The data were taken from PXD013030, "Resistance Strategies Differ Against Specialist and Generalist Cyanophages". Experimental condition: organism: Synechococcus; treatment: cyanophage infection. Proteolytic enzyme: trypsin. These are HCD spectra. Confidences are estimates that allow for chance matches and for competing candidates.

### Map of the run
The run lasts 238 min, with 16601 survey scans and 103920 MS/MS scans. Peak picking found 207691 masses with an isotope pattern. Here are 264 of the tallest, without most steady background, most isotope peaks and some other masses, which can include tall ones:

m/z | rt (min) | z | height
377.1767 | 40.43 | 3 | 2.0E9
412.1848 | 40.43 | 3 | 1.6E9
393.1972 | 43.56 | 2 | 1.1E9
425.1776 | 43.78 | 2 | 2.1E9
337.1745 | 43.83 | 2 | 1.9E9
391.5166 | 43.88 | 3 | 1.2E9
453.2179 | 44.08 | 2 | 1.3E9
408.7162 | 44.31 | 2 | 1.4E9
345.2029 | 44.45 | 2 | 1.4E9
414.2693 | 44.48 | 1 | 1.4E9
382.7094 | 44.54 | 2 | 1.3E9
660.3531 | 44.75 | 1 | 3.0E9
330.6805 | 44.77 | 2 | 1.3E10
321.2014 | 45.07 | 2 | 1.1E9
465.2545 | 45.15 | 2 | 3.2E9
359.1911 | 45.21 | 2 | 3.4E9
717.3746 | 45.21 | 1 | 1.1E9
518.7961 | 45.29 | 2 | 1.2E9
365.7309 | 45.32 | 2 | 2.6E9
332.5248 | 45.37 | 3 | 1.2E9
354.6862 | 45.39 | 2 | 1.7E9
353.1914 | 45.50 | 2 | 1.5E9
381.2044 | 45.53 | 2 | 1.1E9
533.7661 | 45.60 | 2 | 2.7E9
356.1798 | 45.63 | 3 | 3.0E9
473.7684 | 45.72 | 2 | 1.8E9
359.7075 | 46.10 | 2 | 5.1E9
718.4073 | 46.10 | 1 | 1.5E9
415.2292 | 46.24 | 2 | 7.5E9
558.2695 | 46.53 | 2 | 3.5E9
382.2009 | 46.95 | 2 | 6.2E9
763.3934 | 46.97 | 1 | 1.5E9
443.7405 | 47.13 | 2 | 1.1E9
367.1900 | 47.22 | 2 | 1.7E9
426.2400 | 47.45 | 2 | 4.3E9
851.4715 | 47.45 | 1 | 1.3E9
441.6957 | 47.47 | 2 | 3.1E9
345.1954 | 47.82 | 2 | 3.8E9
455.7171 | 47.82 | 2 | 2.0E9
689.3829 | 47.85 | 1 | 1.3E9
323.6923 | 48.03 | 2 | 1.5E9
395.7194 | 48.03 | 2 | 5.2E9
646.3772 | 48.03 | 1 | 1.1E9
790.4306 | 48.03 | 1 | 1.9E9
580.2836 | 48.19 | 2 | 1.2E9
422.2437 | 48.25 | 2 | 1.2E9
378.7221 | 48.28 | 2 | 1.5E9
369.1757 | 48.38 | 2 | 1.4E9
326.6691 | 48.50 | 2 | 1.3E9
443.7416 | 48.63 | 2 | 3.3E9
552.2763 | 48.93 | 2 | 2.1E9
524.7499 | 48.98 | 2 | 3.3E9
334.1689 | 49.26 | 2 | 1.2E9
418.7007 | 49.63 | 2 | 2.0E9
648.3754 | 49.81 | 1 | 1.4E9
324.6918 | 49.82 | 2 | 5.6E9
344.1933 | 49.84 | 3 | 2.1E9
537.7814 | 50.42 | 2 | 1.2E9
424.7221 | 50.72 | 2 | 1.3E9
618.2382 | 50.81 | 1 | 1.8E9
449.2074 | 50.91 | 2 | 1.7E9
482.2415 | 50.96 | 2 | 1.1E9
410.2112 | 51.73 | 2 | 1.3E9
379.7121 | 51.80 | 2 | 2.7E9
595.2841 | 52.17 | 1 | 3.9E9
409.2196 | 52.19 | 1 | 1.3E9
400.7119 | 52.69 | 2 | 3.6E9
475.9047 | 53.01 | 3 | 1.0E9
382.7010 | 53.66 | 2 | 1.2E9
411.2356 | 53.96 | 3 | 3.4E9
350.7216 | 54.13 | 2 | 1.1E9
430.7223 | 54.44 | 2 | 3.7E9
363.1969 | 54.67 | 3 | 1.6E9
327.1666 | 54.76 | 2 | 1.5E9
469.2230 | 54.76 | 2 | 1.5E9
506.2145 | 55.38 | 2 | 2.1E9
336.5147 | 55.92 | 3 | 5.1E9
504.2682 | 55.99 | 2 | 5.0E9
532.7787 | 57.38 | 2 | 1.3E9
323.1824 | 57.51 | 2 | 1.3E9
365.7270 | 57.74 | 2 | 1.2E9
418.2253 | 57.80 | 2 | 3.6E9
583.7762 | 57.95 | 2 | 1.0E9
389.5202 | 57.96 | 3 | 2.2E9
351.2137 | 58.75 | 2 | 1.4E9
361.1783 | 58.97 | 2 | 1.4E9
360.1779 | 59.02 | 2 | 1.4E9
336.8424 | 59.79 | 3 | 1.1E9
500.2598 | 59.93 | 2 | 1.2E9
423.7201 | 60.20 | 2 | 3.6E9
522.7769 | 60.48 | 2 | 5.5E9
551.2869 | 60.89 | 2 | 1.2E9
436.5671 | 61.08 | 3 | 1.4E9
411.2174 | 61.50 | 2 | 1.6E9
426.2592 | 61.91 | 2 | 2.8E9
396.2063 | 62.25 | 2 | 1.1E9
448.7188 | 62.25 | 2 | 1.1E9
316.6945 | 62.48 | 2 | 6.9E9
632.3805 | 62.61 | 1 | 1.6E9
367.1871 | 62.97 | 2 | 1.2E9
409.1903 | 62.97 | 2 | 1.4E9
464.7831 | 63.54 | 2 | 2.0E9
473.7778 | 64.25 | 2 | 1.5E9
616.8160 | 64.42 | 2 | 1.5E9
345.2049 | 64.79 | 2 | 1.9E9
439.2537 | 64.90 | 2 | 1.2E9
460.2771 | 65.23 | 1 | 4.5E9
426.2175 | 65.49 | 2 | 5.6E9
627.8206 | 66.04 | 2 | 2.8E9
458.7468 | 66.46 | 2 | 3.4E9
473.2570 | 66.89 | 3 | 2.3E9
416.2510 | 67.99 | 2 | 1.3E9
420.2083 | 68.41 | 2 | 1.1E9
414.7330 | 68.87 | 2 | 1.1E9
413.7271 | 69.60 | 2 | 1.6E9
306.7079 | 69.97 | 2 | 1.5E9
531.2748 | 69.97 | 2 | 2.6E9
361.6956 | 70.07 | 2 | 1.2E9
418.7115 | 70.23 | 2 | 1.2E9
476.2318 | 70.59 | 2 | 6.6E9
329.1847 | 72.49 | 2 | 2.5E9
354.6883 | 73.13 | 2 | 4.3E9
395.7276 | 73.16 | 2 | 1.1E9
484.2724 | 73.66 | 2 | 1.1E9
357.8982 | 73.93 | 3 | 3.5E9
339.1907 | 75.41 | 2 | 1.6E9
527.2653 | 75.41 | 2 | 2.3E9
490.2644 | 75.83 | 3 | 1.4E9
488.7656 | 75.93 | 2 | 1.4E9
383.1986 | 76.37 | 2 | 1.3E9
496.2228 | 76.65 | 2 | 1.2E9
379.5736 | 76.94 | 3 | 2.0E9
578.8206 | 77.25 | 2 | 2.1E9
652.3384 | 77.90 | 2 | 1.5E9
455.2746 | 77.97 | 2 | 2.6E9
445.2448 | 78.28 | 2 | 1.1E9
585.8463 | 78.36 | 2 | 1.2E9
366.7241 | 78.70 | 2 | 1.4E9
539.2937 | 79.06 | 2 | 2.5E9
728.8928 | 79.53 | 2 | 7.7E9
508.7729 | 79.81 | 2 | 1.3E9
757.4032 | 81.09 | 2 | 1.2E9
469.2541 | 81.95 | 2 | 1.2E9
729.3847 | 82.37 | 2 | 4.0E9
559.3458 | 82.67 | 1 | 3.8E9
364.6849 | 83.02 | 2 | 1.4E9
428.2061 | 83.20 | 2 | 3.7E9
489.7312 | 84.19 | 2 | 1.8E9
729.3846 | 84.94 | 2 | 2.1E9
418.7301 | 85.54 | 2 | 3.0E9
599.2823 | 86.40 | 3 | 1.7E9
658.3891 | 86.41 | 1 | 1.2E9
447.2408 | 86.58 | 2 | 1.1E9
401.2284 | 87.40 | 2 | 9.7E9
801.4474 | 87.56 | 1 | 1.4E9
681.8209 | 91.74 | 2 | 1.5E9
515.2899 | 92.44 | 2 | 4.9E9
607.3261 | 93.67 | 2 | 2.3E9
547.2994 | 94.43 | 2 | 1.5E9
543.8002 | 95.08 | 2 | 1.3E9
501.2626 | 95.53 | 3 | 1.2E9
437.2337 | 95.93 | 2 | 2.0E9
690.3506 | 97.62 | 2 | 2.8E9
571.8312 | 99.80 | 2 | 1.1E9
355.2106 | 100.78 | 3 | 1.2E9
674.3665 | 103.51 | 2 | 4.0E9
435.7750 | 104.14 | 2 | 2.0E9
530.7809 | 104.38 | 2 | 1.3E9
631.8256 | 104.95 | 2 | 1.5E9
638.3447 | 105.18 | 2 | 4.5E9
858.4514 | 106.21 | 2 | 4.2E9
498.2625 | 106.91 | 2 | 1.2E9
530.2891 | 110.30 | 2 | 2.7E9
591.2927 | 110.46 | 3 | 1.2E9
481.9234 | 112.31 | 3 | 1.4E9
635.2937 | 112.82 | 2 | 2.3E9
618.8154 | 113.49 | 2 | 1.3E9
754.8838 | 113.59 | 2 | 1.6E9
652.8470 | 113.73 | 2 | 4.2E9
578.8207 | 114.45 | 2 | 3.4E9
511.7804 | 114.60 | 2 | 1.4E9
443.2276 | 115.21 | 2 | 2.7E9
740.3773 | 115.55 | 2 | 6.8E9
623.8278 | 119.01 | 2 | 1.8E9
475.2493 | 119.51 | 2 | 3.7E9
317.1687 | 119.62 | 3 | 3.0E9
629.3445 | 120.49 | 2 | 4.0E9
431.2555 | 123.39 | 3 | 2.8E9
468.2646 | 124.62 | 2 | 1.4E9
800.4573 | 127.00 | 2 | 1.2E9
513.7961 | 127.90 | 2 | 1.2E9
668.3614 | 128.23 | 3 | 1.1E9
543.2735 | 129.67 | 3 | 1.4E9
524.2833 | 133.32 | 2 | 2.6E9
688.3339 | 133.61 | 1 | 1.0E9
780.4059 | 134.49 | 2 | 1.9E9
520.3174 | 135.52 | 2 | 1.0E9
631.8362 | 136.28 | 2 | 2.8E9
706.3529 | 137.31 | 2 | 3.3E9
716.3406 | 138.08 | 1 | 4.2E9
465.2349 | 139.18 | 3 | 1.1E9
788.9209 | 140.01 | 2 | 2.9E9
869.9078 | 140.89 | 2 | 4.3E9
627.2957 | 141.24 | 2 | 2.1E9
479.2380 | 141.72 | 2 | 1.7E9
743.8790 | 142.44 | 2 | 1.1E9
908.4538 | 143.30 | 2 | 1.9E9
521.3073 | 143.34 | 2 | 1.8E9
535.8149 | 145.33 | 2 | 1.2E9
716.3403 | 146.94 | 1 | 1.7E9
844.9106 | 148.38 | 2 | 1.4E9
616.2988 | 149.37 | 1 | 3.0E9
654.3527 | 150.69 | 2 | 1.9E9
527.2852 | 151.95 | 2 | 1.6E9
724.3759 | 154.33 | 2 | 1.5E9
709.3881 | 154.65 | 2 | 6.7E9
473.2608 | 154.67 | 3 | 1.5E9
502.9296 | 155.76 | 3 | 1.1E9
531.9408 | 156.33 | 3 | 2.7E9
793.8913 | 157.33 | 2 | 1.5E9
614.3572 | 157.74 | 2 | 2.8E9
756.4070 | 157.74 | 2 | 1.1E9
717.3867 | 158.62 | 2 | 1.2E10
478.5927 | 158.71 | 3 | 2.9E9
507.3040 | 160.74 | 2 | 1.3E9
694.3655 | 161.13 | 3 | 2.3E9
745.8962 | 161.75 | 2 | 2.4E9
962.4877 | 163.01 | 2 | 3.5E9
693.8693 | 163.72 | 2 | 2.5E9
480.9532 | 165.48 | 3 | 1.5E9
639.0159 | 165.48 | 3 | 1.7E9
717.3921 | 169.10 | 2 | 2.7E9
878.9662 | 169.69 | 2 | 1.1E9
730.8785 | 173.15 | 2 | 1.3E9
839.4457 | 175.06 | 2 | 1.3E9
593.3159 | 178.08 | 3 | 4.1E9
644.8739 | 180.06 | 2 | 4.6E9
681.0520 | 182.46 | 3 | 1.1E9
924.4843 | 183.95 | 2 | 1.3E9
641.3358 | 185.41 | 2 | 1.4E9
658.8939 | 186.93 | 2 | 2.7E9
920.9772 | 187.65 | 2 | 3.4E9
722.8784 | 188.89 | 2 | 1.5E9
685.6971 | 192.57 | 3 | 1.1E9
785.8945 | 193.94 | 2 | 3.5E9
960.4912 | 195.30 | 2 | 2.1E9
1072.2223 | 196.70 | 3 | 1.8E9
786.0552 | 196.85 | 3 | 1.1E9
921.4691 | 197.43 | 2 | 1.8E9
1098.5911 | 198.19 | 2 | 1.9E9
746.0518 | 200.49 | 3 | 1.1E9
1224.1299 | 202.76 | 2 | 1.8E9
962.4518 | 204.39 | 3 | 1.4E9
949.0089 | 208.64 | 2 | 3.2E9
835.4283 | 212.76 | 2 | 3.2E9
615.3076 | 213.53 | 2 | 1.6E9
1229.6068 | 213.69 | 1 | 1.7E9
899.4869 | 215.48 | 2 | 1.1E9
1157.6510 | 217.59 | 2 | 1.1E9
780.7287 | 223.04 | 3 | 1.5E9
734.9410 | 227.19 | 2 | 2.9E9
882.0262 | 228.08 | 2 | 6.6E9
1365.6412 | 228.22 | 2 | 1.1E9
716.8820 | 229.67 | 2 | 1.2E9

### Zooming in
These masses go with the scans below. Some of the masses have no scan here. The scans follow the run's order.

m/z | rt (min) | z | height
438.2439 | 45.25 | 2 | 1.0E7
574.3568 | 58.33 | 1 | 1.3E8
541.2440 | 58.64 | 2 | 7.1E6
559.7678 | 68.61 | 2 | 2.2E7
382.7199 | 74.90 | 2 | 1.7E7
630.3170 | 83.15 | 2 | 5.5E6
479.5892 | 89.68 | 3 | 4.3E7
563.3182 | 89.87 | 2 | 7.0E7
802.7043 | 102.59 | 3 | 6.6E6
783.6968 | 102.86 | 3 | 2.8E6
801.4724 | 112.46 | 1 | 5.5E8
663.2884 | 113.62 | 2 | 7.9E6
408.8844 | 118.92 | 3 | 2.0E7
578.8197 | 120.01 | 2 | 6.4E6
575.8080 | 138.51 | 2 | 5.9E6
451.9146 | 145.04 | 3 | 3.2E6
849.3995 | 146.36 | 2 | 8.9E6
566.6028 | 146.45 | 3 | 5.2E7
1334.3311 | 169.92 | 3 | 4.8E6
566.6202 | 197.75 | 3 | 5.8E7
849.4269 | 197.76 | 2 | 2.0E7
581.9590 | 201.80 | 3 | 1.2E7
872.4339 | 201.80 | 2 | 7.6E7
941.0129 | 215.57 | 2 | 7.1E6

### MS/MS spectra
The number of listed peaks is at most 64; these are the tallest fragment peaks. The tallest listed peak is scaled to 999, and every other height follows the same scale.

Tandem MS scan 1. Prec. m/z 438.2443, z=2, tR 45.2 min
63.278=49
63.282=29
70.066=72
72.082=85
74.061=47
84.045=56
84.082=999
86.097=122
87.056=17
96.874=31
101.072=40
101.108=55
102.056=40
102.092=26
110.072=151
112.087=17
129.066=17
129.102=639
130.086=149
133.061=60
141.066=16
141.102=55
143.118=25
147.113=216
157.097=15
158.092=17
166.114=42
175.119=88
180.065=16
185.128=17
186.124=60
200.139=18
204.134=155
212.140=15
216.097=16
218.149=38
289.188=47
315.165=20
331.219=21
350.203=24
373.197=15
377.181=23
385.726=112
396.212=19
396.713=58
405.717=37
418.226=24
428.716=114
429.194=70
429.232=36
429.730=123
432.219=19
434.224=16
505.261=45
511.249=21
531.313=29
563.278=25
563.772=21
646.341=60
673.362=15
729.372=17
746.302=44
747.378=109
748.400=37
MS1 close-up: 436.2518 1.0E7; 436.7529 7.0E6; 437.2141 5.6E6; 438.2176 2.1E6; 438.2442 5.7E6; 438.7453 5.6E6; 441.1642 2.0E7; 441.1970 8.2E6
Annotation: 147.113 -> y1 +K, 218.149 -> y2 +A, 289.188 -> y3 +A, 418.226 -> y4 +E, 531.313 -> y5 +I, 646.341 -> y6 +D, 747.378 -> y7 +T, 729.372 -> b7, 129.102 -> y1-H2O, 130.086 -> y1-NH3, 200.139 -> y2-H2O, 315.165 -> y6-NH3++, 212.140 -> b2-H2O, 101.108 -> a1, 429.232 -> p-H2O++, 429.730 -> p-NH3++, 429.194 -> int. DIEA, 74.061 -> imm(T), 84.045 -> imm(E-H2O), 84.082 -> imm(K-NH3), 86.097 -> imm(L/I), 102.056 -> imm(E)
Suggested sequence: KTDIEAAK
Confidence: confident

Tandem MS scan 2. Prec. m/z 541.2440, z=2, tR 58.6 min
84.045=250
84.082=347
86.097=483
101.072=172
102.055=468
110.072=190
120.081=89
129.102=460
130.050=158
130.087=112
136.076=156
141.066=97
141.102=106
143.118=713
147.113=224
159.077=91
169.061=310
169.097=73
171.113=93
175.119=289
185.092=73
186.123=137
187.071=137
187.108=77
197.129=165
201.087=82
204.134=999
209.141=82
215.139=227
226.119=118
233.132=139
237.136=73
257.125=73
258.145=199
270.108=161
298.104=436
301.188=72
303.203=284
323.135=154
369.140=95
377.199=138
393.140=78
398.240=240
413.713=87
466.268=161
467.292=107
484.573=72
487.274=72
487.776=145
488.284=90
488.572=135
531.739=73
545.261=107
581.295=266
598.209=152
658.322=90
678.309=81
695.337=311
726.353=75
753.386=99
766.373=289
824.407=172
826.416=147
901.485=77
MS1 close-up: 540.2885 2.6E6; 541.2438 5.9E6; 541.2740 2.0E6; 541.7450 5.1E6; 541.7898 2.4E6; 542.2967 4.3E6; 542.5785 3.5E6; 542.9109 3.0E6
Annotation: 147.113 -> y1 +K, 204.134 -> y2 +G, 303.203 -> y3 +V, 466.268 -> y4 +Y, 581.295 -> y5 +D, 695.337 -> y6 +N, 766.373 -> y7 +A, 187.071 -> b2 +EG, 129.102 -> y1-H2O, 130.087 -> y1-NH3, 186.123 -> y2-H2O, 187.108 -> y2-NH3, 678.309 -> y6-NH3, 169.061 -> b2-H2O, 298.104 -> b3-H2O, 369.140 -> b4-H2O, 598.209 -> b6-H2O, 102.055 -> a1, 159.077 -> a2, 393.140 -> int. NDY, 84.045 -> imm(E-H2O), 84.082 -> imm(K-NH3), 136.076 -> imm(Y)
Suggested sequence: EGEANDYVGK
Confidence: confident

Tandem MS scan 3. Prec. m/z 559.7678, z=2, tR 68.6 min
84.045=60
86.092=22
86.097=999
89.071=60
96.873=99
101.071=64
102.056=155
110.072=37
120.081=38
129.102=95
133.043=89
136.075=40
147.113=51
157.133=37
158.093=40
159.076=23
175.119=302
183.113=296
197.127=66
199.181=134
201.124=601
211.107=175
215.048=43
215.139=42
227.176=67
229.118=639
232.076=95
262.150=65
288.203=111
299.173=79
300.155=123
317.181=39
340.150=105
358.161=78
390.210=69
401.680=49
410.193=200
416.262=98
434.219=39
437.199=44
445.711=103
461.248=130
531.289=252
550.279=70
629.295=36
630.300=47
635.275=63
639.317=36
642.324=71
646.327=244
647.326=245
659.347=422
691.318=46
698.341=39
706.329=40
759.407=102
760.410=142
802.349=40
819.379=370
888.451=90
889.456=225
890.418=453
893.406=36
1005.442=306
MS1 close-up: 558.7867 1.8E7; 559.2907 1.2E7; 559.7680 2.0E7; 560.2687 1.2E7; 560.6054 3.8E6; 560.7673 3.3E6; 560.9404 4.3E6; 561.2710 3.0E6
Annotation: 175.119 -> y1 +R, 288.203 -> y2 +I, 416.262 -> y3 +Q, 531.289 -> y4 +D, 659.347 -> y5 +Q, 819.379 -> y6 +C(+57.02), 410.193 -> y6++, 890.418 -> y7 +A, 445.711 -> y7++, 1005.442 -> y8 +D, 229.118 -> b2 +LD, 300.155 -> b3 +A, 158.093 -> y1-NH3, 642.324 -> y5-NH3, 802.349 -> y6-NH3, 401.680 -> y6-NH3++, 437.199 -> y7-NH3++, 211.107 -> b2-H2O, 201.124 -> a2, 232.076 -> int. AC(+57.02), 84.045 -> imm(Q-NH3), 86.097 -> imm(L/I), 101.071 -> imm(Q), 133.043 -> imm(C(cam))
Suggested sequence: LDAC(+57.02)QDQIR
Confidence: confident

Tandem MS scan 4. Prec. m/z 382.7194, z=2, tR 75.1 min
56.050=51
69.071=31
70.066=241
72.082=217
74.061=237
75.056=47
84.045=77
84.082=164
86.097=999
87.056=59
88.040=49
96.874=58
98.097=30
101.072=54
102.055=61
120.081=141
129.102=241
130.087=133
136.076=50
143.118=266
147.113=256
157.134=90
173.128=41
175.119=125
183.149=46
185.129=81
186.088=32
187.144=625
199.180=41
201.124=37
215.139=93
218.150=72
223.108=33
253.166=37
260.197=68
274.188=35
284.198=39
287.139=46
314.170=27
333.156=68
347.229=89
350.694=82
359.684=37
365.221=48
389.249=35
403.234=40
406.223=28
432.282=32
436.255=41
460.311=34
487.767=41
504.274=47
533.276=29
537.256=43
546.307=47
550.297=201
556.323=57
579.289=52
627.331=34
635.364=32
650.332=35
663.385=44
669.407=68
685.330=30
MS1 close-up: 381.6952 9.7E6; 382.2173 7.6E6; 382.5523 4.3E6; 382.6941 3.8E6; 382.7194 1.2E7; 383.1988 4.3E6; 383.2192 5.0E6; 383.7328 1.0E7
Annotation: 147.113 -> y1 +K, 218.150 -> y2 +A, 365.221 -> y3 +F, 436.255 -> y4 +A, 550.297 -> y5 +N, 663.385 -> y6 +L, 215.139 -> b2 +TL, 129.102 -> y1-H2O, 130.087 -> y1-NH3, 201.124 -> y2-NH3, 533.276 -> y5-NH3, 74.061 -> a1, 187.144 -> a2, 186.088 -> int. NA, 333.156 -> int. NAF, 84.082 -> imm(K-NH3), 86.097 -> imm(L/I), 87.056 -> imm(N), 120.081 -> imm(F)
Suggested sequence: TLNAFAK
Confidence: confident

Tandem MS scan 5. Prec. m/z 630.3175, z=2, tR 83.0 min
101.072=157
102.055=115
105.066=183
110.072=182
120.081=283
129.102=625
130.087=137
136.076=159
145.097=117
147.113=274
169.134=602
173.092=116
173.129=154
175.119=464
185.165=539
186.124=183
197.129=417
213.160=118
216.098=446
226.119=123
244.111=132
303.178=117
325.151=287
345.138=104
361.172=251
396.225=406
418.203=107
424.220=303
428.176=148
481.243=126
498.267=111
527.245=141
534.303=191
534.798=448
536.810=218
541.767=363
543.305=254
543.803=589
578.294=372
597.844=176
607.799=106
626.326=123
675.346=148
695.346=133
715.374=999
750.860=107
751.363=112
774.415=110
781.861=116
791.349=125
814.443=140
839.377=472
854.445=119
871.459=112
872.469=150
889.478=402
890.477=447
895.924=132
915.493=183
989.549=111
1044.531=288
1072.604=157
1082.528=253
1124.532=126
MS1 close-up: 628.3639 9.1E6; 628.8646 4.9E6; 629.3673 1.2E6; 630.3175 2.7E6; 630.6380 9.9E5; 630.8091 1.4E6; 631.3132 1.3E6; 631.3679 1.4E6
Annotation: 175.119 -> y1 +R, 715.374 -> y6, 814.443 -> y7 +V, 915.493 -> y8 +T, 1044.531 -> y9 +E, 216.098 -> b2 +SQ, 345.138 -> b3 +E, 428.176 -> b4-H2O, 527.245 -> b5-H2O, 101.072 -> imm(Q), 102.055 -> imm(E)
Suggested sequence: SQETVPDQLSR
Confidence: confident

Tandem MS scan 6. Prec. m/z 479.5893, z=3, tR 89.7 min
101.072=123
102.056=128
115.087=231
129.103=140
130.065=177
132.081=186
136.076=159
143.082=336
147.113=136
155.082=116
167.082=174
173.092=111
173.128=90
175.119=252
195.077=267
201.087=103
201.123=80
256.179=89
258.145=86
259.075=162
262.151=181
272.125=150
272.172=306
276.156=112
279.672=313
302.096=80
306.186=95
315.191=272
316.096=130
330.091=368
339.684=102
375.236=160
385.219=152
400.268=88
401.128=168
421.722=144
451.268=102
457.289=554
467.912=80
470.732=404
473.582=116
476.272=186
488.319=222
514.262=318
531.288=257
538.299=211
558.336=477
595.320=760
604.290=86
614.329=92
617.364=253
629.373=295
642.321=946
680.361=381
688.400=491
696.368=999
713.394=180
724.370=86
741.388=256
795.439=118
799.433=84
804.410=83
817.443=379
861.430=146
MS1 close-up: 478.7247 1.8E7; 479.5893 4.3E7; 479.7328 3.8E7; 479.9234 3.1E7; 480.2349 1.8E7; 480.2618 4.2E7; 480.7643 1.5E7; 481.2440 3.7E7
Annotation: 175.119 -> y1 +R, 451.268 -> y3 +YL, 538.299 -> y4 +S, 595.320 -> y5 +G, 696.368 -> y6 +T, 795.439 -> y7 +V, 256.179 -> b2 +RV, 385.219 -> b3 +E, 514.262 -> b4 +E, 642.321 -> b5 +Q, 741.388 -> b6 +V, 421.722 -> b7++ +T, 339.684 -> y6-H2O++, 724.370 -> b6-NH3, 614.329 -> a5, 713.394 -> a6, 473.582 -> p-H2O+++, 258.145 -> int. VTG, 101.072 -> imm(Q), 102.056 -> imm(E), 136.076 -> imm(Y)
Suggested sequence: RVEEQVTGSYLR
Confidence: confident
Likely also present: AAEAELLSR (2+), giving 143.082 -> b2, 262.151 -> y2, 272.125 -> b3, 375.236 -> y3, 488.319 -> y4, 617.364 -> y5, 688.400 -> y6, 817.443 -> y7

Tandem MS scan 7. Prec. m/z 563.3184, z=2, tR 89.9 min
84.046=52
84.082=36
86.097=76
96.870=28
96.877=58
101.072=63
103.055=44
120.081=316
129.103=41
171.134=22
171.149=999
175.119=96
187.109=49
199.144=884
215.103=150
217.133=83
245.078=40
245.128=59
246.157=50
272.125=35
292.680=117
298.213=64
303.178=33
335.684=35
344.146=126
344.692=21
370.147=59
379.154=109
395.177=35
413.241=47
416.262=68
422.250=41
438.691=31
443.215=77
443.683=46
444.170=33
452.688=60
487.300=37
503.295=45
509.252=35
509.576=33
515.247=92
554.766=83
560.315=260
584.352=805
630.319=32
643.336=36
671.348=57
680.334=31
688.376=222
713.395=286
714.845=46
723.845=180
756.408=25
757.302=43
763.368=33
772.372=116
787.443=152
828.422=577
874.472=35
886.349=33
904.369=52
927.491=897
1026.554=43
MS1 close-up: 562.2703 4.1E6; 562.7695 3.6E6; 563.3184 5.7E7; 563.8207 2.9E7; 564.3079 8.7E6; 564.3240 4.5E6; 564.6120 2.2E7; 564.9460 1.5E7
Annotation: 175.119 -> y1 +R, 246.157 -> y2 +A, 416.262 -> y4 +AV, 487.300 -> y5 +A, 584.352 -> y6 +P, 292.680 -> y6++, 713.395 -> y7 +E, 828.422 -> y8 +D, 927.491 -> y9 +V, 1026.554 -> y10 +V, 199.144 -> b2 +VV, 298.213 -> b3 +V, 413.241 -> b4 +D, 171.149 -> a2, 187.109 -> int. VD-CO, 215.103 -> int. VD, 245.078 -> int. DE, 344.146 -> int. VDE, 443.215 -> int. VVDE, 84.046 -> imm(E-H2O)
Suggested sequence: VVVDEPAAVAR
Confidence: confident

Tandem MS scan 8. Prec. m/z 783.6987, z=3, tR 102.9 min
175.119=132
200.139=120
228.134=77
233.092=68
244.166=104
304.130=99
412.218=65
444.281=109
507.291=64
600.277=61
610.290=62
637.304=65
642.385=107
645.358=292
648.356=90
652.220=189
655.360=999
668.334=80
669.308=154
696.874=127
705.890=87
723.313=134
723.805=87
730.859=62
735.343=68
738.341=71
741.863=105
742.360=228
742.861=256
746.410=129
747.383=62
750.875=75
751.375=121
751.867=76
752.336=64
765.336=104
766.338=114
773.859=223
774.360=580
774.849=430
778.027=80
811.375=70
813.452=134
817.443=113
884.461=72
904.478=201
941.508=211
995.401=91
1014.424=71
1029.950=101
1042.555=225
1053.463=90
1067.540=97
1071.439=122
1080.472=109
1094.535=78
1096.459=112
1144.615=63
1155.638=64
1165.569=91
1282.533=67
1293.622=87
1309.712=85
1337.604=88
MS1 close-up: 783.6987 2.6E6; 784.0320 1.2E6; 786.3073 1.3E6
Annotation: 645.358 -> y6, 746.410 -> y7 +T, 817.443 -> y8 +A, 904.478 -> y9 +S, 1067.540 -> y10 +Y, 668.334 -> y13++ +GPN, 610.290 -> b5, 738.341 -> b6 +Q, 1014.424 -> b8 +M(+15.99)E, 1071.439 -> b9 +G, 1282.533 -> b11 +PN, 778.027 -> p-NH3+++
Suggested sequence: FPYTTQM(+15.99)EGPNYSATPEGKSK
Confidence: fairly confident

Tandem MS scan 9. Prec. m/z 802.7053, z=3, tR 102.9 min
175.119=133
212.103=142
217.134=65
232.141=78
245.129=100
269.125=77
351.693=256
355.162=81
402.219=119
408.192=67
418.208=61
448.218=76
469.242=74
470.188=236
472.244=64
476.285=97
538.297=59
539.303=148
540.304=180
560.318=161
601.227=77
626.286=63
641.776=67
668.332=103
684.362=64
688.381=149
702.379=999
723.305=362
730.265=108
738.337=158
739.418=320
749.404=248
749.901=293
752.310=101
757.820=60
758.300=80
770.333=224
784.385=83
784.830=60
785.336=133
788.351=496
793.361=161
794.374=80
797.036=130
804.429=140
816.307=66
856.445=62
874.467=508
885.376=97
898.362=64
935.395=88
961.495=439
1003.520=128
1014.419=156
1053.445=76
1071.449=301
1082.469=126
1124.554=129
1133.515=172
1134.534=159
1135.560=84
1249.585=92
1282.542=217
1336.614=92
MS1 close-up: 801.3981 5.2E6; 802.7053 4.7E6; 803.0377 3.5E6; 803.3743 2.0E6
Relative to scan 8, this peptide measures about 57.02 Da heavier. Shared peaks include that scan's b6, b8, b9 and b11. Moved by the same mass: that scan's y6 to 702.379, y8 to 874.467, y9 to 961.495, y10 to 1124.554.
Annotation: 476.285 -> y4, 702.379 -> y6 +PE, 351.693 -> y6++, 402.219 -> y7++ +T, 874.467 -> y8 +A, 961.495 -> y9 +S, 1124.554 -> y10 +Y, 668.332 -> y12++ +PN, 245.129 -> b2 +FP, 408.192 -> b3 +Y, 738.337 -> b6 +TTQ, 885.376 -> b7 +M(+15.99), 1014.419 -> b8 +E, 1071.449 -> b9 +G, 1282.542 -> b11 +PN, 684.362 -> y6-H2O, 856.445 -> y8-H2O, 472.244 -> y9-H2O++, 1053.445 -> b9-H2O, 217.134 -> a2, 797.036 -> p-NH3+++, 212.103 -> int. PN, 269.125 -> int. GPN, 469.242 -> int. PEGK(+57.02)
Suggested sequence: FPYTTQM(+15.99)EGPNYSATPEGK(+57.02)SK
Confidence: leaning
Other contenders: FPYTTQM(+15.99)EGPNYSATPEGKSK(+57.02) [doubtful]
Positional isomers that this scan does not fully resolve.

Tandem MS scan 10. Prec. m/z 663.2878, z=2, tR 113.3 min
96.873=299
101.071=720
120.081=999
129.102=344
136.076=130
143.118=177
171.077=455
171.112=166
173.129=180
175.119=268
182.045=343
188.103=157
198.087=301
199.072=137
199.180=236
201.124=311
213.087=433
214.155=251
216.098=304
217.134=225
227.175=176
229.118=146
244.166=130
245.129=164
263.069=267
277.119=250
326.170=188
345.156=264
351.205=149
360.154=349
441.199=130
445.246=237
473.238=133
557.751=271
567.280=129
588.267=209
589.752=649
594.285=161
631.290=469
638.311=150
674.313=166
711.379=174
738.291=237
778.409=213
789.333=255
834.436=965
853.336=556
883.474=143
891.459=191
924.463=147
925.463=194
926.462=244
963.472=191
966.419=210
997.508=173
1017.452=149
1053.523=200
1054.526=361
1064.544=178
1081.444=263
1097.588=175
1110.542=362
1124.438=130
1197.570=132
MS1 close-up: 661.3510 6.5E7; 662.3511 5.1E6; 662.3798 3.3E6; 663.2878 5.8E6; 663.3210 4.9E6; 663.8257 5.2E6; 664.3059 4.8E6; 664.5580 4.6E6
Annotation: 175.119 -> y1 +R, 853.336 -> y7, 966.419 -> y8 +L, 1081.444 -> y9 +D, 589.752 -> y10++ +P, 245.129 -> b2 +FP, 360.154 -> b3 +D, 473.238 -> b4 +L, 588.267 -> b5 +N(+0.98), 674.313 -> y6-CH4SO, 789.333 -> y7-CH4SO, 1017.452 -> y9-CH4SO, 557.751 -> y10-CH4SO++, 217.134 -> a2, 445.246 -> a4, 631.290 -> p-CH4SO++, 326.170 -> int. PDL, 441.199 -> int. PDLN(+0.98), 120.081 -> imm(F)
Suggested sequence: FPDLN(+0.98)GEETM(+15.99)R
Confidence: fairly confident

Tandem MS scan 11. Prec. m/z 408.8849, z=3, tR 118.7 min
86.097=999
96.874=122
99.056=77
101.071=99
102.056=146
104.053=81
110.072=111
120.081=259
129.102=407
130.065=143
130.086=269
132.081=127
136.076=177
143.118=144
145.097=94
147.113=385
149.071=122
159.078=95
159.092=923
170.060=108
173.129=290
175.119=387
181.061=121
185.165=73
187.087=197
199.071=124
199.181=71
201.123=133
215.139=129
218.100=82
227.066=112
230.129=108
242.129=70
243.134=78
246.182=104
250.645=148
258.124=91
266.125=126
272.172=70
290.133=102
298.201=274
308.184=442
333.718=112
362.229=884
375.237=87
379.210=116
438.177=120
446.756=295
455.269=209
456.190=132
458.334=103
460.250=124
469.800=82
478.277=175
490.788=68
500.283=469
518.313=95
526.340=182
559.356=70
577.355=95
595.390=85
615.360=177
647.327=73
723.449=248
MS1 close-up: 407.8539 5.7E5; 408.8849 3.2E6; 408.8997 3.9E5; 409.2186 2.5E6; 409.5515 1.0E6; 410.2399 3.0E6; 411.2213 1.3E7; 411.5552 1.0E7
Annotation: 147.113 -> y1 +K, 246.182 -> y2 +V, 173.129 -> y3++ +V, 458.334 -> y4 +L, 595.390 -> y5 +H, 298.201 -> y5++, 333.718 -> y6++ +A, 723.449 -> y7 +G, 362.229 -> y7++, 455.269 -> y8++ +W, 490.788 -> y9++ +A, 129.102 -> y1-H2O, 130.086 -> y1-NH3, 446.756 -> y8-NH3++, 227.066 -> b2-H2O, 102.056 -> a1, 230.129 -> int. AW-CO, 258.124 -> int. AW, 266.125 -> int. GAH, 379.210 -> int. GAHL, 86.097 -> imm(L/I), 110.072 -> imm(H), 159.092 -> imm(W)
Suggested sequence: EDAWGAHLVVK
Confidence: confident

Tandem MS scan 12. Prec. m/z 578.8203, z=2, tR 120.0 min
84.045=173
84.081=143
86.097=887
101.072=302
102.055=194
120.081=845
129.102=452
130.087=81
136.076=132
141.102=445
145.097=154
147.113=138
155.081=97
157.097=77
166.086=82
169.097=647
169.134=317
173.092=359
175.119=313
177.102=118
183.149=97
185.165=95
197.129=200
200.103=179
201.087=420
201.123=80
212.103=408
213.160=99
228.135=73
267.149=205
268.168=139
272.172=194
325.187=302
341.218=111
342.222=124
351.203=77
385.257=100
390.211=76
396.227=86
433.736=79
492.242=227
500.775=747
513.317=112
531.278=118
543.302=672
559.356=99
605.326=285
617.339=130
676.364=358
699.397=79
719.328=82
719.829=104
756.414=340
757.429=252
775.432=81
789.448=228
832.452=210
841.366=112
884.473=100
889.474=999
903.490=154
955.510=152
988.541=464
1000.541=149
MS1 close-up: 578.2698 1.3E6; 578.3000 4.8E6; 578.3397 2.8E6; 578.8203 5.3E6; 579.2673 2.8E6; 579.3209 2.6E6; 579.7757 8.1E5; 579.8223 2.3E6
Annotation: 175.119 -> y1 +R, 492.242 -> y4 +TSE, 605.326 -> y5 +L, 676.364 -> y6 +A, 789.448 -> y7 +L, 903.490 -> y8 +N, 1000.541 -> y9 +P, 500.775 -> y9++, 157.097 -> b2 +GV, 129.102 -> a2, 325.187 -> int. PNL, 396.227 -> int. PNLA, 84.045 -> imm(E-H2O), 86.097 -> imm(L/I), 102.055 -> imm(E)
Suggested sequence: GVPNLALTSER
Confidence: confident

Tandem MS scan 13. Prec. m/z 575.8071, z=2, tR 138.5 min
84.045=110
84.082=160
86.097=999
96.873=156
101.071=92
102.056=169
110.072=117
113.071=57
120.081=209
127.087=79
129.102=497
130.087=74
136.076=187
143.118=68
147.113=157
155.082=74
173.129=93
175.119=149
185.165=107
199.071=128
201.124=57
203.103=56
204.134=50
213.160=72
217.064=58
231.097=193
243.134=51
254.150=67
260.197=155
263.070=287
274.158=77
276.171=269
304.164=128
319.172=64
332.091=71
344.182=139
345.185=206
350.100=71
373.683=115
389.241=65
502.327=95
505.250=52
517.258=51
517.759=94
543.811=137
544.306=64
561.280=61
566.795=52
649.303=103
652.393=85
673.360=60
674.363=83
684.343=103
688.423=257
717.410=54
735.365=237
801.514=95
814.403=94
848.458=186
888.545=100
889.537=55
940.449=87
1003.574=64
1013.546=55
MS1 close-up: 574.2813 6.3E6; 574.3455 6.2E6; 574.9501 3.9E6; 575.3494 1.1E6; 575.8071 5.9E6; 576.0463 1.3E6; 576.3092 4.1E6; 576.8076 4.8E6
Annotation: 147.113 -> y1 +K, 260.197 -> y2 +L, 389.241 -> y3 +E, 502.327 -> y4 +I, 688.423 -> y6 +SV, 801.514 -> y7 +I, 888.545 -> y8 +S, 1003.574 -> y9 +D, 263.070 -> b2 +M(+15.99)D, 350.100 -> b3 +S, 129.102 -> y1-H2O, 130.087 -> y1-NH3, 199.071 -> b2-CH4SO, 332.091 -> b3-H2O, 566.795 -> p-H2O++, 84.045 -> imm(E-H2O), 84.082 -> imm(K-NH3), 86.097 -> imm(L/I), 102.056 -> imm(E)
Suggested sequence: M(+15.99)DSISVIELK
Confidence: confident

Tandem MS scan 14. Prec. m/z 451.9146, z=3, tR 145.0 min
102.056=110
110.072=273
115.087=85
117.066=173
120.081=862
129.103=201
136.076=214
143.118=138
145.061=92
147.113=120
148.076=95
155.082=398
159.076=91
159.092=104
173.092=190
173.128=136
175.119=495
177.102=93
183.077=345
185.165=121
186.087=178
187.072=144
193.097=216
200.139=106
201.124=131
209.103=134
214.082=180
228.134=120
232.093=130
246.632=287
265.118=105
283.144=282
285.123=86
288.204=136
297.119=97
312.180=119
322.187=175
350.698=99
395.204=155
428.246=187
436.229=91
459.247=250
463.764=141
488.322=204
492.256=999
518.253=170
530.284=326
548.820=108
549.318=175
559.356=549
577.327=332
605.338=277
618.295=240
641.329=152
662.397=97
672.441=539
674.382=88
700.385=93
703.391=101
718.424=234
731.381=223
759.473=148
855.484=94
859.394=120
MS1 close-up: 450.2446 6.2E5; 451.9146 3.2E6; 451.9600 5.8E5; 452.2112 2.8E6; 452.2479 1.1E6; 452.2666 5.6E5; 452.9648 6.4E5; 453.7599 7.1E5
Annotation: 175.119 -> y1 +R, 395.204 -> y3 +GY, 492.256 -> y4 +P, 246.632 -> y4++, 605.338 -> y5 +L, 718.424 -> y6 +L, 855.484 -> y7 +H, 428.246 -> y7++, 463.764 -> y8++ +A, 548.820 -> y10++ +GL, 577.327 -> y11++ +G, 183.077 -> b2-H2O, 297.119 -> b4-H2O, 618.295 -> b7-H2O, 731.381 -> b8-H2O, 102.056 -> a1, 173.092 -> a2, 186.087 -> int. AGG, 228.134 -> int. GGL, 322.187 -> int. LAH, 110.072 -> imm(H), 136.076 -> imm(Y)
Suggested sequence: EAGGLAHLLPGYR
Confidence: confident

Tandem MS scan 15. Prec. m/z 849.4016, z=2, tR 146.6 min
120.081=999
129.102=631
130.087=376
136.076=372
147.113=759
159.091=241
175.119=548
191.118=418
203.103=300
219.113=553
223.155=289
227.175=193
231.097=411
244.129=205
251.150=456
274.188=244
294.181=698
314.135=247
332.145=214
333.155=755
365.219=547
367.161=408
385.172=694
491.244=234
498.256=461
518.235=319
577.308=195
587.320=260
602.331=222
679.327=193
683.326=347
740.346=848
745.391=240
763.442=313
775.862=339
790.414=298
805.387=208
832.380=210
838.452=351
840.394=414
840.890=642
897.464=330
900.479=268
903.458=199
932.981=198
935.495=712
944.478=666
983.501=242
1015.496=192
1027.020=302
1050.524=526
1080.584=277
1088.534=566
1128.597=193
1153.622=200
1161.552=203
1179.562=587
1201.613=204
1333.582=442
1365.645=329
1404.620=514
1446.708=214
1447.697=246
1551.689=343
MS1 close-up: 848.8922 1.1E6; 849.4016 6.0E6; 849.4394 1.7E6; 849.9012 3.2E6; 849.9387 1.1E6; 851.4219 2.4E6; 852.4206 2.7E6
Annotation: 147.113 -> y1 +K, 294.181 -> y2 +F, 365.219 -> y3 +A, 763.442 -> y6 +RIE, 935.495 -> y8 +GD, 1050.524 -> y9 +D, 1179.562 -> y10 +E, 1365.645 -> y11 +W, 683.326 -> y11++, 740.346 -> y12++ +N, 775.862 -> y13++ +A, 219.113 -> b2 +FA, 333.155 -> b3 +N, 1333.582 -> b11, 1404.620 -> b12 +A, 1551.689 -> b13 +F, 129.102 -> y1-H2O, 130.087 -> y1-NH3, 1161.552 -> y10-H2O, 191.118 -> a2, 840.394 -> p-H2O++, 840.890 -> p-NH3++, 120.081 -> imm(F), 159.091 -> imm(W)
Suggested sequence: FANWEDGDRIEAFK
Confidence: confident

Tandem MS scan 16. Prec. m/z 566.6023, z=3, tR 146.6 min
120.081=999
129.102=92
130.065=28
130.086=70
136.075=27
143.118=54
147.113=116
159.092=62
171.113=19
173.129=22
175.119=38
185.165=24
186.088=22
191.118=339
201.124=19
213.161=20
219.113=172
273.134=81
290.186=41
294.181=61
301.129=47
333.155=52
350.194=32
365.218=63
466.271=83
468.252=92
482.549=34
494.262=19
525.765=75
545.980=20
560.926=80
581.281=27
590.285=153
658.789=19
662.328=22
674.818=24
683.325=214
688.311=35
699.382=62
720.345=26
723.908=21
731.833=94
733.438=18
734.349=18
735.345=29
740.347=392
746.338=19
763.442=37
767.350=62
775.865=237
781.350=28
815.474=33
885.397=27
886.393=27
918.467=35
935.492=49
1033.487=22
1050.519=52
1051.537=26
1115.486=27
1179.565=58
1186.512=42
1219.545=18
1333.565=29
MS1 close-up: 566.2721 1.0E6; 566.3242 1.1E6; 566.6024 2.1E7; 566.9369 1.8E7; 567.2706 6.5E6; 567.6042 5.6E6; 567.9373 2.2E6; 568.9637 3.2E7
The same neutral mass as scan 15, in a different charge state and at about the same time. The peaks in common include scan 15's y3, y6, y8, y9, y10, y11++, y12++ and y13++.
Annotation: 147.113 -> y1 +K, 294.181 -> y2 +F, 365.218 -> y3 +A, 494.262 -> y4 +E, 763.442 -> y6 +RI, 935.492 -> y8 +GD, 468.252 -> y8++, 1050.519 -> y9 +D, 525.765 -> y9++, 1179.565 -> y10 +E, 590.285 -> y10++, 683.325 -> y11++ +W, 740.347 -> y12++ +N, 775.865 -> y13++ +A, 219.113 -> b2 +FA, 333.155 -> b3 +N, 129.102 -> y1-H2O, 130.086 -> y1-NH3, 918.467 -> y8-NH3, 1033.487 -> y9-NH3, 581.281 -> y10-H2O++, 674.818 -> y11-NH3++, 731.833 -> y12-NH3++, 191.118 -> a2, 560.926 -> p-NH3+++, 186.088 -> int. AN, 273.134 -> int. NW-CO, 301.129 -> int. NW, 120.081 -> imm(F), 159.092 -> imm(W)
Suggested sequence: FANWEDGDRIEAFK
Confidence: confident

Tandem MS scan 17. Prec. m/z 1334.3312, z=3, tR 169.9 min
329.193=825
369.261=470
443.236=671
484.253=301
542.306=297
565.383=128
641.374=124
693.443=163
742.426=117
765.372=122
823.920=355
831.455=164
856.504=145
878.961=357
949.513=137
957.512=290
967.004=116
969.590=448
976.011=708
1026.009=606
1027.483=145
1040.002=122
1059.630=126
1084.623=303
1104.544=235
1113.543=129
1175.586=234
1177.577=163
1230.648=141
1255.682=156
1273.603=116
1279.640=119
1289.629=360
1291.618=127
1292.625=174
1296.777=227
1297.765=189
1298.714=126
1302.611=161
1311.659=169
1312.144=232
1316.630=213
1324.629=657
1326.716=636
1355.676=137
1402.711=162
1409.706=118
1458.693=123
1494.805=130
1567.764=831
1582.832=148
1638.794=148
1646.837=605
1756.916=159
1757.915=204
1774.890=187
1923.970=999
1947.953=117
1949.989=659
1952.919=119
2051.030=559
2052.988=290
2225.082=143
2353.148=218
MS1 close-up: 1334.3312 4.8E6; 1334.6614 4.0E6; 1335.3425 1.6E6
Annotation: 329.193 -> y3 +PGR, 443.236 -> y4 +N, 542.306 -> y5 +V, 641.374 -> y6 +V, 742.426 -> y7 +T, 957.512 -> y10 +GGT, 1104.544 -> y11 +M(+15.99), 1175.586 -> y12 +A, 1289.629 -> y13 +N, 1402.711 -> y14 +L, 1646.837 -> y16 +PF, 823.920 -> y16++, 1774.890 -> y17 +Q, 369.261 -> b3 +RVI, 565.383 -> b5 +PV, 693.443 -> b6 +Q, 856.504 -> b7 +Y, 969.590 -> b8 +I, 1084.623 -> b9 +N(+0.98), 1255.682 -> b11 +GN, 1326.716 -> b12 +A, 1494.805 -> b14 +PA, 2225.082 -> b21, 2353.148 -> b22 +Q, 1355.676 -> b25++ +PFL, 1582.832 -> y16-CH4SO
Suggested sequence: RVIPVQYIN(+0.98)GNAPANC(+57.02)DQGGVQPFLNAM(+15.99)GGTTVVNPGR selected as M+2
Confidence: fairly confident

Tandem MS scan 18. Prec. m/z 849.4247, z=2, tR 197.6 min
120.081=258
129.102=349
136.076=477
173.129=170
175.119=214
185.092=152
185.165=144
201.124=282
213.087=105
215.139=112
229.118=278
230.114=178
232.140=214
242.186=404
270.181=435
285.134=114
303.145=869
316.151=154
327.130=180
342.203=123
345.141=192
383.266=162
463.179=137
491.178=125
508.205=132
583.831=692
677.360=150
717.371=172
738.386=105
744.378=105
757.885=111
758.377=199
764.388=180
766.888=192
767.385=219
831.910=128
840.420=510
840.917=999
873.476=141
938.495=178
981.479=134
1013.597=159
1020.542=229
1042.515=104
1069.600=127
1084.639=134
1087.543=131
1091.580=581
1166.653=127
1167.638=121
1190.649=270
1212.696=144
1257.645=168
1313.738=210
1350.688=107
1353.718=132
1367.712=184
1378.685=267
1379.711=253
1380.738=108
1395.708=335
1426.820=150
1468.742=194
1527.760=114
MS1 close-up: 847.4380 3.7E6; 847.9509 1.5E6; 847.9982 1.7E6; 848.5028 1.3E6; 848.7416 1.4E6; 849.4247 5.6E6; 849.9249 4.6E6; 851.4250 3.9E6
Annotation: 303.145 -> y2 +HF, 717.371 -> y6, 873.476 -> y7 +R, 1020.542 -> y8 +F, 1091.580 -> y9 +A, 1190.649 -> y10 +V, 1353.718 -> y11 +Y, 677.360 -> y11++, 1468.742 -> y12 +D, 230.114 -> b2 +QT, 345.141 -> b3 +D, 508.205 -> b4 +Y, 981.479 -> b8, 1395.708 -> b12, 766.888 -> b13++ +H, 285.134 -> y2-H2O, 213.087 -> b2-NH3, 327.130 -> b3-H2O, 491.178 -> b4-NH3, 1378.685 -> b12-NH3, 757.885 -> b13-H2O++, 758.377 -> b13-NH3++, 1367.712 -> a12, 840.420 -> p-H2O++, 840.917 -> p-NH3++, 120.081 -> imm(F), 136.076 -> imm(Y), 767.385 -> b13++ isotope
Suggested sequence: QTDYVAFRPFGIHF
Confidence: confident

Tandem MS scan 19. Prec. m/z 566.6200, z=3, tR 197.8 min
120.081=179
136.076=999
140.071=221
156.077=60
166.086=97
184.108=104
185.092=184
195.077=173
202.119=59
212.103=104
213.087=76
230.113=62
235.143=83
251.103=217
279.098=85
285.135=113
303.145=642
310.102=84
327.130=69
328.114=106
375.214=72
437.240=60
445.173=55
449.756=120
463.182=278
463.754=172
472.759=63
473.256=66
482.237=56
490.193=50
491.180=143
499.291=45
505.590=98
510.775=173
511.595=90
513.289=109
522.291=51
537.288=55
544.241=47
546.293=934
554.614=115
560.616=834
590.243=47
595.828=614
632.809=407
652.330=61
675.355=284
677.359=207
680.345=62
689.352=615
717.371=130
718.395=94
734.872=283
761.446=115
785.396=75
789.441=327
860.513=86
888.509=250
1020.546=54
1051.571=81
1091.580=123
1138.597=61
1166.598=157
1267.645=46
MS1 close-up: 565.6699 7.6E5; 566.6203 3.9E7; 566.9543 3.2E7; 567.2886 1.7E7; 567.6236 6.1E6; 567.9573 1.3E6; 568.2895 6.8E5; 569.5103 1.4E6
The same neutral mass as scan 18, in a different charge state and at about the same time. Shared peaks include scan 18's b2, y2, y6, y8, y9 and y11++.
Annotation: 166.086 -> y1 +F, 303.145 -> y2 +H, 473.256 -> y4 +GI, 717.371 -> y6 +PF, 437.240 -> y7++ +R, 1020.546 -> y8 +F, 510.775 -> y8++, 1091.580 -> y9 +A, 546.293 -> y9++, 595.828 -> y10++ +V, 677.359 -> y11++ +Y, 734.872 -> y12++ +D, 785.396 -> y13++ +T, 230.113 -> b2 +QT, 285.135 -> y2-H2O, 212.103 -> b2-H2O, 213.087 -> b2-NH3, 327.130 -> b3-H2O, 328.114 -> b3-NH3, 490.193 -> b4-H2O, 491.180 -> b4-NH3, 590.243 -> b5-NH3, 482.237 -> b8-H2O++, 632.809 -> b11-H2O++, 689.352 -> b12-H2O++, 202.119 -> a2, 560.616 -> p-H2O+++, 251.103 -> int. DY-CO, 279.098 -> int. DY, 375.214 -> int. AFR, 120.081 -> imm(F), 136.076 -> imm(Y)
Suggested sequence: QTDYVAFRPFGIHF
Confidence: confident

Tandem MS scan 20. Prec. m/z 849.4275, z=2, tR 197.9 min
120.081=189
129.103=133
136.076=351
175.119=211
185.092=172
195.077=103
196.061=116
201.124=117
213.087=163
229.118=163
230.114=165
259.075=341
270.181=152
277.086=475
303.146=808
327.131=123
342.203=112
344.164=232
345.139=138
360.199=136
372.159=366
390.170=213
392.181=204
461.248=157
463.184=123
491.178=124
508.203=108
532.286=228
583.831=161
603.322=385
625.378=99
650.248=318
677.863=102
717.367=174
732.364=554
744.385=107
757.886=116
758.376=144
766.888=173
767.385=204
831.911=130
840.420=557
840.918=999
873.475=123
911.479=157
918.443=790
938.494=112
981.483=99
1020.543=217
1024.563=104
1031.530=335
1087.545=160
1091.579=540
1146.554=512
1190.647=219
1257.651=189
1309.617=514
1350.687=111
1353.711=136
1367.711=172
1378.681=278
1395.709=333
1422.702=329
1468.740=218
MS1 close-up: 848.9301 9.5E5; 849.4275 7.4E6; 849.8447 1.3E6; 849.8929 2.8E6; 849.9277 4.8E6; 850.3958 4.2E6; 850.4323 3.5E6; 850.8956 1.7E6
The same neutral mass as scan 19, in a different charge state and at about the same time. Shared peaks include scan 19's b2, y2, y6, y8 and y9.
Annotation: 303.146 -> y2 +HF, 717.367 -> y6, 873.475 -> y7 +R, 1020.543 -> y8 +F, 1091.579 -> y9 +A, 1190.647 -> y10 +V, 1353.711 -> y11 +Y, 1468.740 -> y12 +D, 230.114 -> b2 +QT, 345.139 -> b3 +D, 508.203 -> b4 +Y, 981.483 -> b8, 1395.709 -> b12, 766.888 -> b13++ +H, 213.087 -> b2-NH3, 327.131 -> b3-H2O, 491.178 -> b4-NH3, 1378.681 -> b12-NH3, 757.886 -> b13-H2O++, 758.376 -> b13-NH3++, 1367.711 -> a12, 840.420 -> p-H2O++, 840.918 -> p-NH3++, 120.081 -> imm(F), 136.076 -> imm(Y), 767.385 -> b13++ isotope
Suggested sequence: QTDYVAFRPFGIHF
Confidence: confident
Likely also present: EM(+15.99)IYDLWEAATGQR (2+), giving 175.119 -> y1, 277.086 -> b2, 360.199 -> y3, 390.170 -> b3, 461.248 -> y4, 532.286 -> y5, 603.322 -> y6, 732.364 -> y7, 918.443 -> y8, 1031.530 -> y9, 1146.554 -> y10, 1309.617 -> y11, 1422.702 -> y12

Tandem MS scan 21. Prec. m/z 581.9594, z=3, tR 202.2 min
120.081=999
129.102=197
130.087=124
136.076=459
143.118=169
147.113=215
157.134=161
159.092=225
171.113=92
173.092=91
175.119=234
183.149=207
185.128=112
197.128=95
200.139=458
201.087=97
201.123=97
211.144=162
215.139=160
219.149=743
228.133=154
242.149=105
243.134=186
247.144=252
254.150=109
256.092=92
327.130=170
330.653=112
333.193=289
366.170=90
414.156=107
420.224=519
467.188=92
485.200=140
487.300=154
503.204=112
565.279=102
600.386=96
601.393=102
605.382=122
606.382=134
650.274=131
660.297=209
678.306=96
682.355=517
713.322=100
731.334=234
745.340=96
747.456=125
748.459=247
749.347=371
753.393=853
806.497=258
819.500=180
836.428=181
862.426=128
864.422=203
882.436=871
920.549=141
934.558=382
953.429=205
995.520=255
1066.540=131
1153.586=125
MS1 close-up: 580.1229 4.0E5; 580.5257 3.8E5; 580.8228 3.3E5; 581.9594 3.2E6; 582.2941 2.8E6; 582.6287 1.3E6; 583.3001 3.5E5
Annotation: 147.113 -> y1 +K, 333.193 -> y2 +W, 420.224 -> y3 +S, 682.355 -> y5 +VY, 753.393 -> y6 +A, 882.436 -> y7 +E, 995.520 -> y8 +L, 1153.586 -> y10 +SA, 247.144 -> b2 +FV, 678.306 -> b7, 749.347 -> b8 +A, 862.426 -> b9 +L, 129.102 -> y1-H2O, 130.087 -> y1-NH3, 565.279 -> y4-H2O, 864.422 -> y7-H2O, 660.297 -> b7-H2O, 731.334 -> b8-H2O, 219.149 -> a2, 143.118 -> int. AV-CO, 157.134 -> int. AL-CO, 171.113 -> int. AV, 173.092 -> int. TA, 185.128 -> int. AL, 201.087 -> int. EA, 215.139 -> int. LE-CO, 243.134 -> int. LE, 120.081 -> imm(F), 136.076 -> imm(Y), 159.092 -> imm(W)
Suggested sequence: FVN(+0.98)GTASALEAVYSWK
Confidence: fairly confident

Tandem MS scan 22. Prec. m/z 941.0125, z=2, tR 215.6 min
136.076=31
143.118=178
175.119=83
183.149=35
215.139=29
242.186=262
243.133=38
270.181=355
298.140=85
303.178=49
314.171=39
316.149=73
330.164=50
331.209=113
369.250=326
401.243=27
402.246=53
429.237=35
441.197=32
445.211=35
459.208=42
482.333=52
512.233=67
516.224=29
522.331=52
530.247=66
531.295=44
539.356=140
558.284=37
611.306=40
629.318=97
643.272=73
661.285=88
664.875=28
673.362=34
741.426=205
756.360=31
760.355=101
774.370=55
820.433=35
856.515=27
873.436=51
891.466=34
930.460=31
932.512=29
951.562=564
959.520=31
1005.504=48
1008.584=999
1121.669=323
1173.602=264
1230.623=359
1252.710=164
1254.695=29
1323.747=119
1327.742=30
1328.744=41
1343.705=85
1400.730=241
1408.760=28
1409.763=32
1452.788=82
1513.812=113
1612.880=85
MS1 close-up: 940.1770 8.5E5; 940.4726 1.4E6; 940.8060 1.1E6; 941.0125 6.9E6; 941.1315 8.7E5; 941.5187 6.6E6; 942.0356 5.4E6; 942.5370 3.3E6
Annotation: 175.119 -> y1 +R, 303.178 -> y2 +Q, 402.246 -> y3 +V, 741.426 -> y6 +PLE, 951.562 -> y8 +PL, 1008.584 -> y9 +G, 1121.669 -> y10 +L, 1252.710 -> y11 +M, 1323.747 -> y12 +A, 1452.788 -> y13 +E, 316.149 -> b3 +VSE, 429.237 -> b4 +I, 629.318 -> b6 +EA, 760.355 -> b7 +M, 873.436 -> b8 +L, 930.460 -> b9 +G, 298.140 -> b3-H2O, 611.306 -> b6-H2O, 401.243 -> a4, 215.139 -> int. EI-CO, 243.133 -> int. EI, 314.171 -> int. IEA, 330.164 -> int. SEI, 445.211 -> int. IEAM, 459.208 -> int. SEIE
Suggested sequence: VSEIEAMLGPLPLEVQR
Confidence: confident

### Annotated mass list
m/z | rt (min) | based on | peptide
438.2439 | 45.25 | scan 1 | KTDIEAAK
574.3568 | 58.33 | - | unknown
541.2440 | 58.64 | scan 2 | EGEANDYVGK
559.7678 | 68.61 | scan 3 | LDAC(+57.02)QDQIR
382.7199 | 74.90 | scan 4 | TLNAFAK
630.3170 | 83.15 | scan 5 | SQETVPDQLSR
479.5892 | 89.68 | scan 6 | RVEEQVTGSYLR
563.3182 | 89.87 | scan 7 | VVVDEPAAVAR
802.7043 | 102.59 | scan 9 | FPYTTQM(+15.99)EGPNYSATPEGK(+57.02)SK (uncertain)
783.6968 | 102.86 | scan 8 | FPYTTQM(+15.99)EGPNYSATPEGKSK
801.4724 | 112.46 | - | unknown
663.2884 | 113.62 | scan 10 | FPDLN(+0.98)GEETM(+15.99)R
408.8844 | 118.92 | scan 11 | EDAWGAHLVVK
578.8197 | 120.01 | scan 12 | GVPNLALTSER
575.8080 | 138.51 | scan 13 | M(+15.99)DSISVIELK
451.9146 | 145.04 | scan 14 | EAGGLAHLLPGYR
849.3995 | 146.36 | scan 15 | FANWEDGDRIEAFK
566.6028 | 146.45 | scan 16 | FANWEDGDRIEAFK
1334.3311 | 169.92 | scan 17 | RVIPVQYIN(+0.98)GNAPANC(+57.02)DQGGVQPFLNAM(+15.99)GGTTVVNPGR selected as M+2
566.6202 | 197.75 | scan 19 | QTDYVAFRPFGIHF
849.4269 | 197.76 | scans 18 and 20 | QTDYVAFRPFGIHF
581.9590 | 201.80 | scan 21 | FVN(+0.98)GTASALEAVYSWK
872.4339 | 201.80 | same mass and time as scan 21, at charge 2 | FVN(+0.98)GTASALEAVYSWK
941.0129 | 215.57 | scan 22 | VSEIEAMLGPLPLEVQR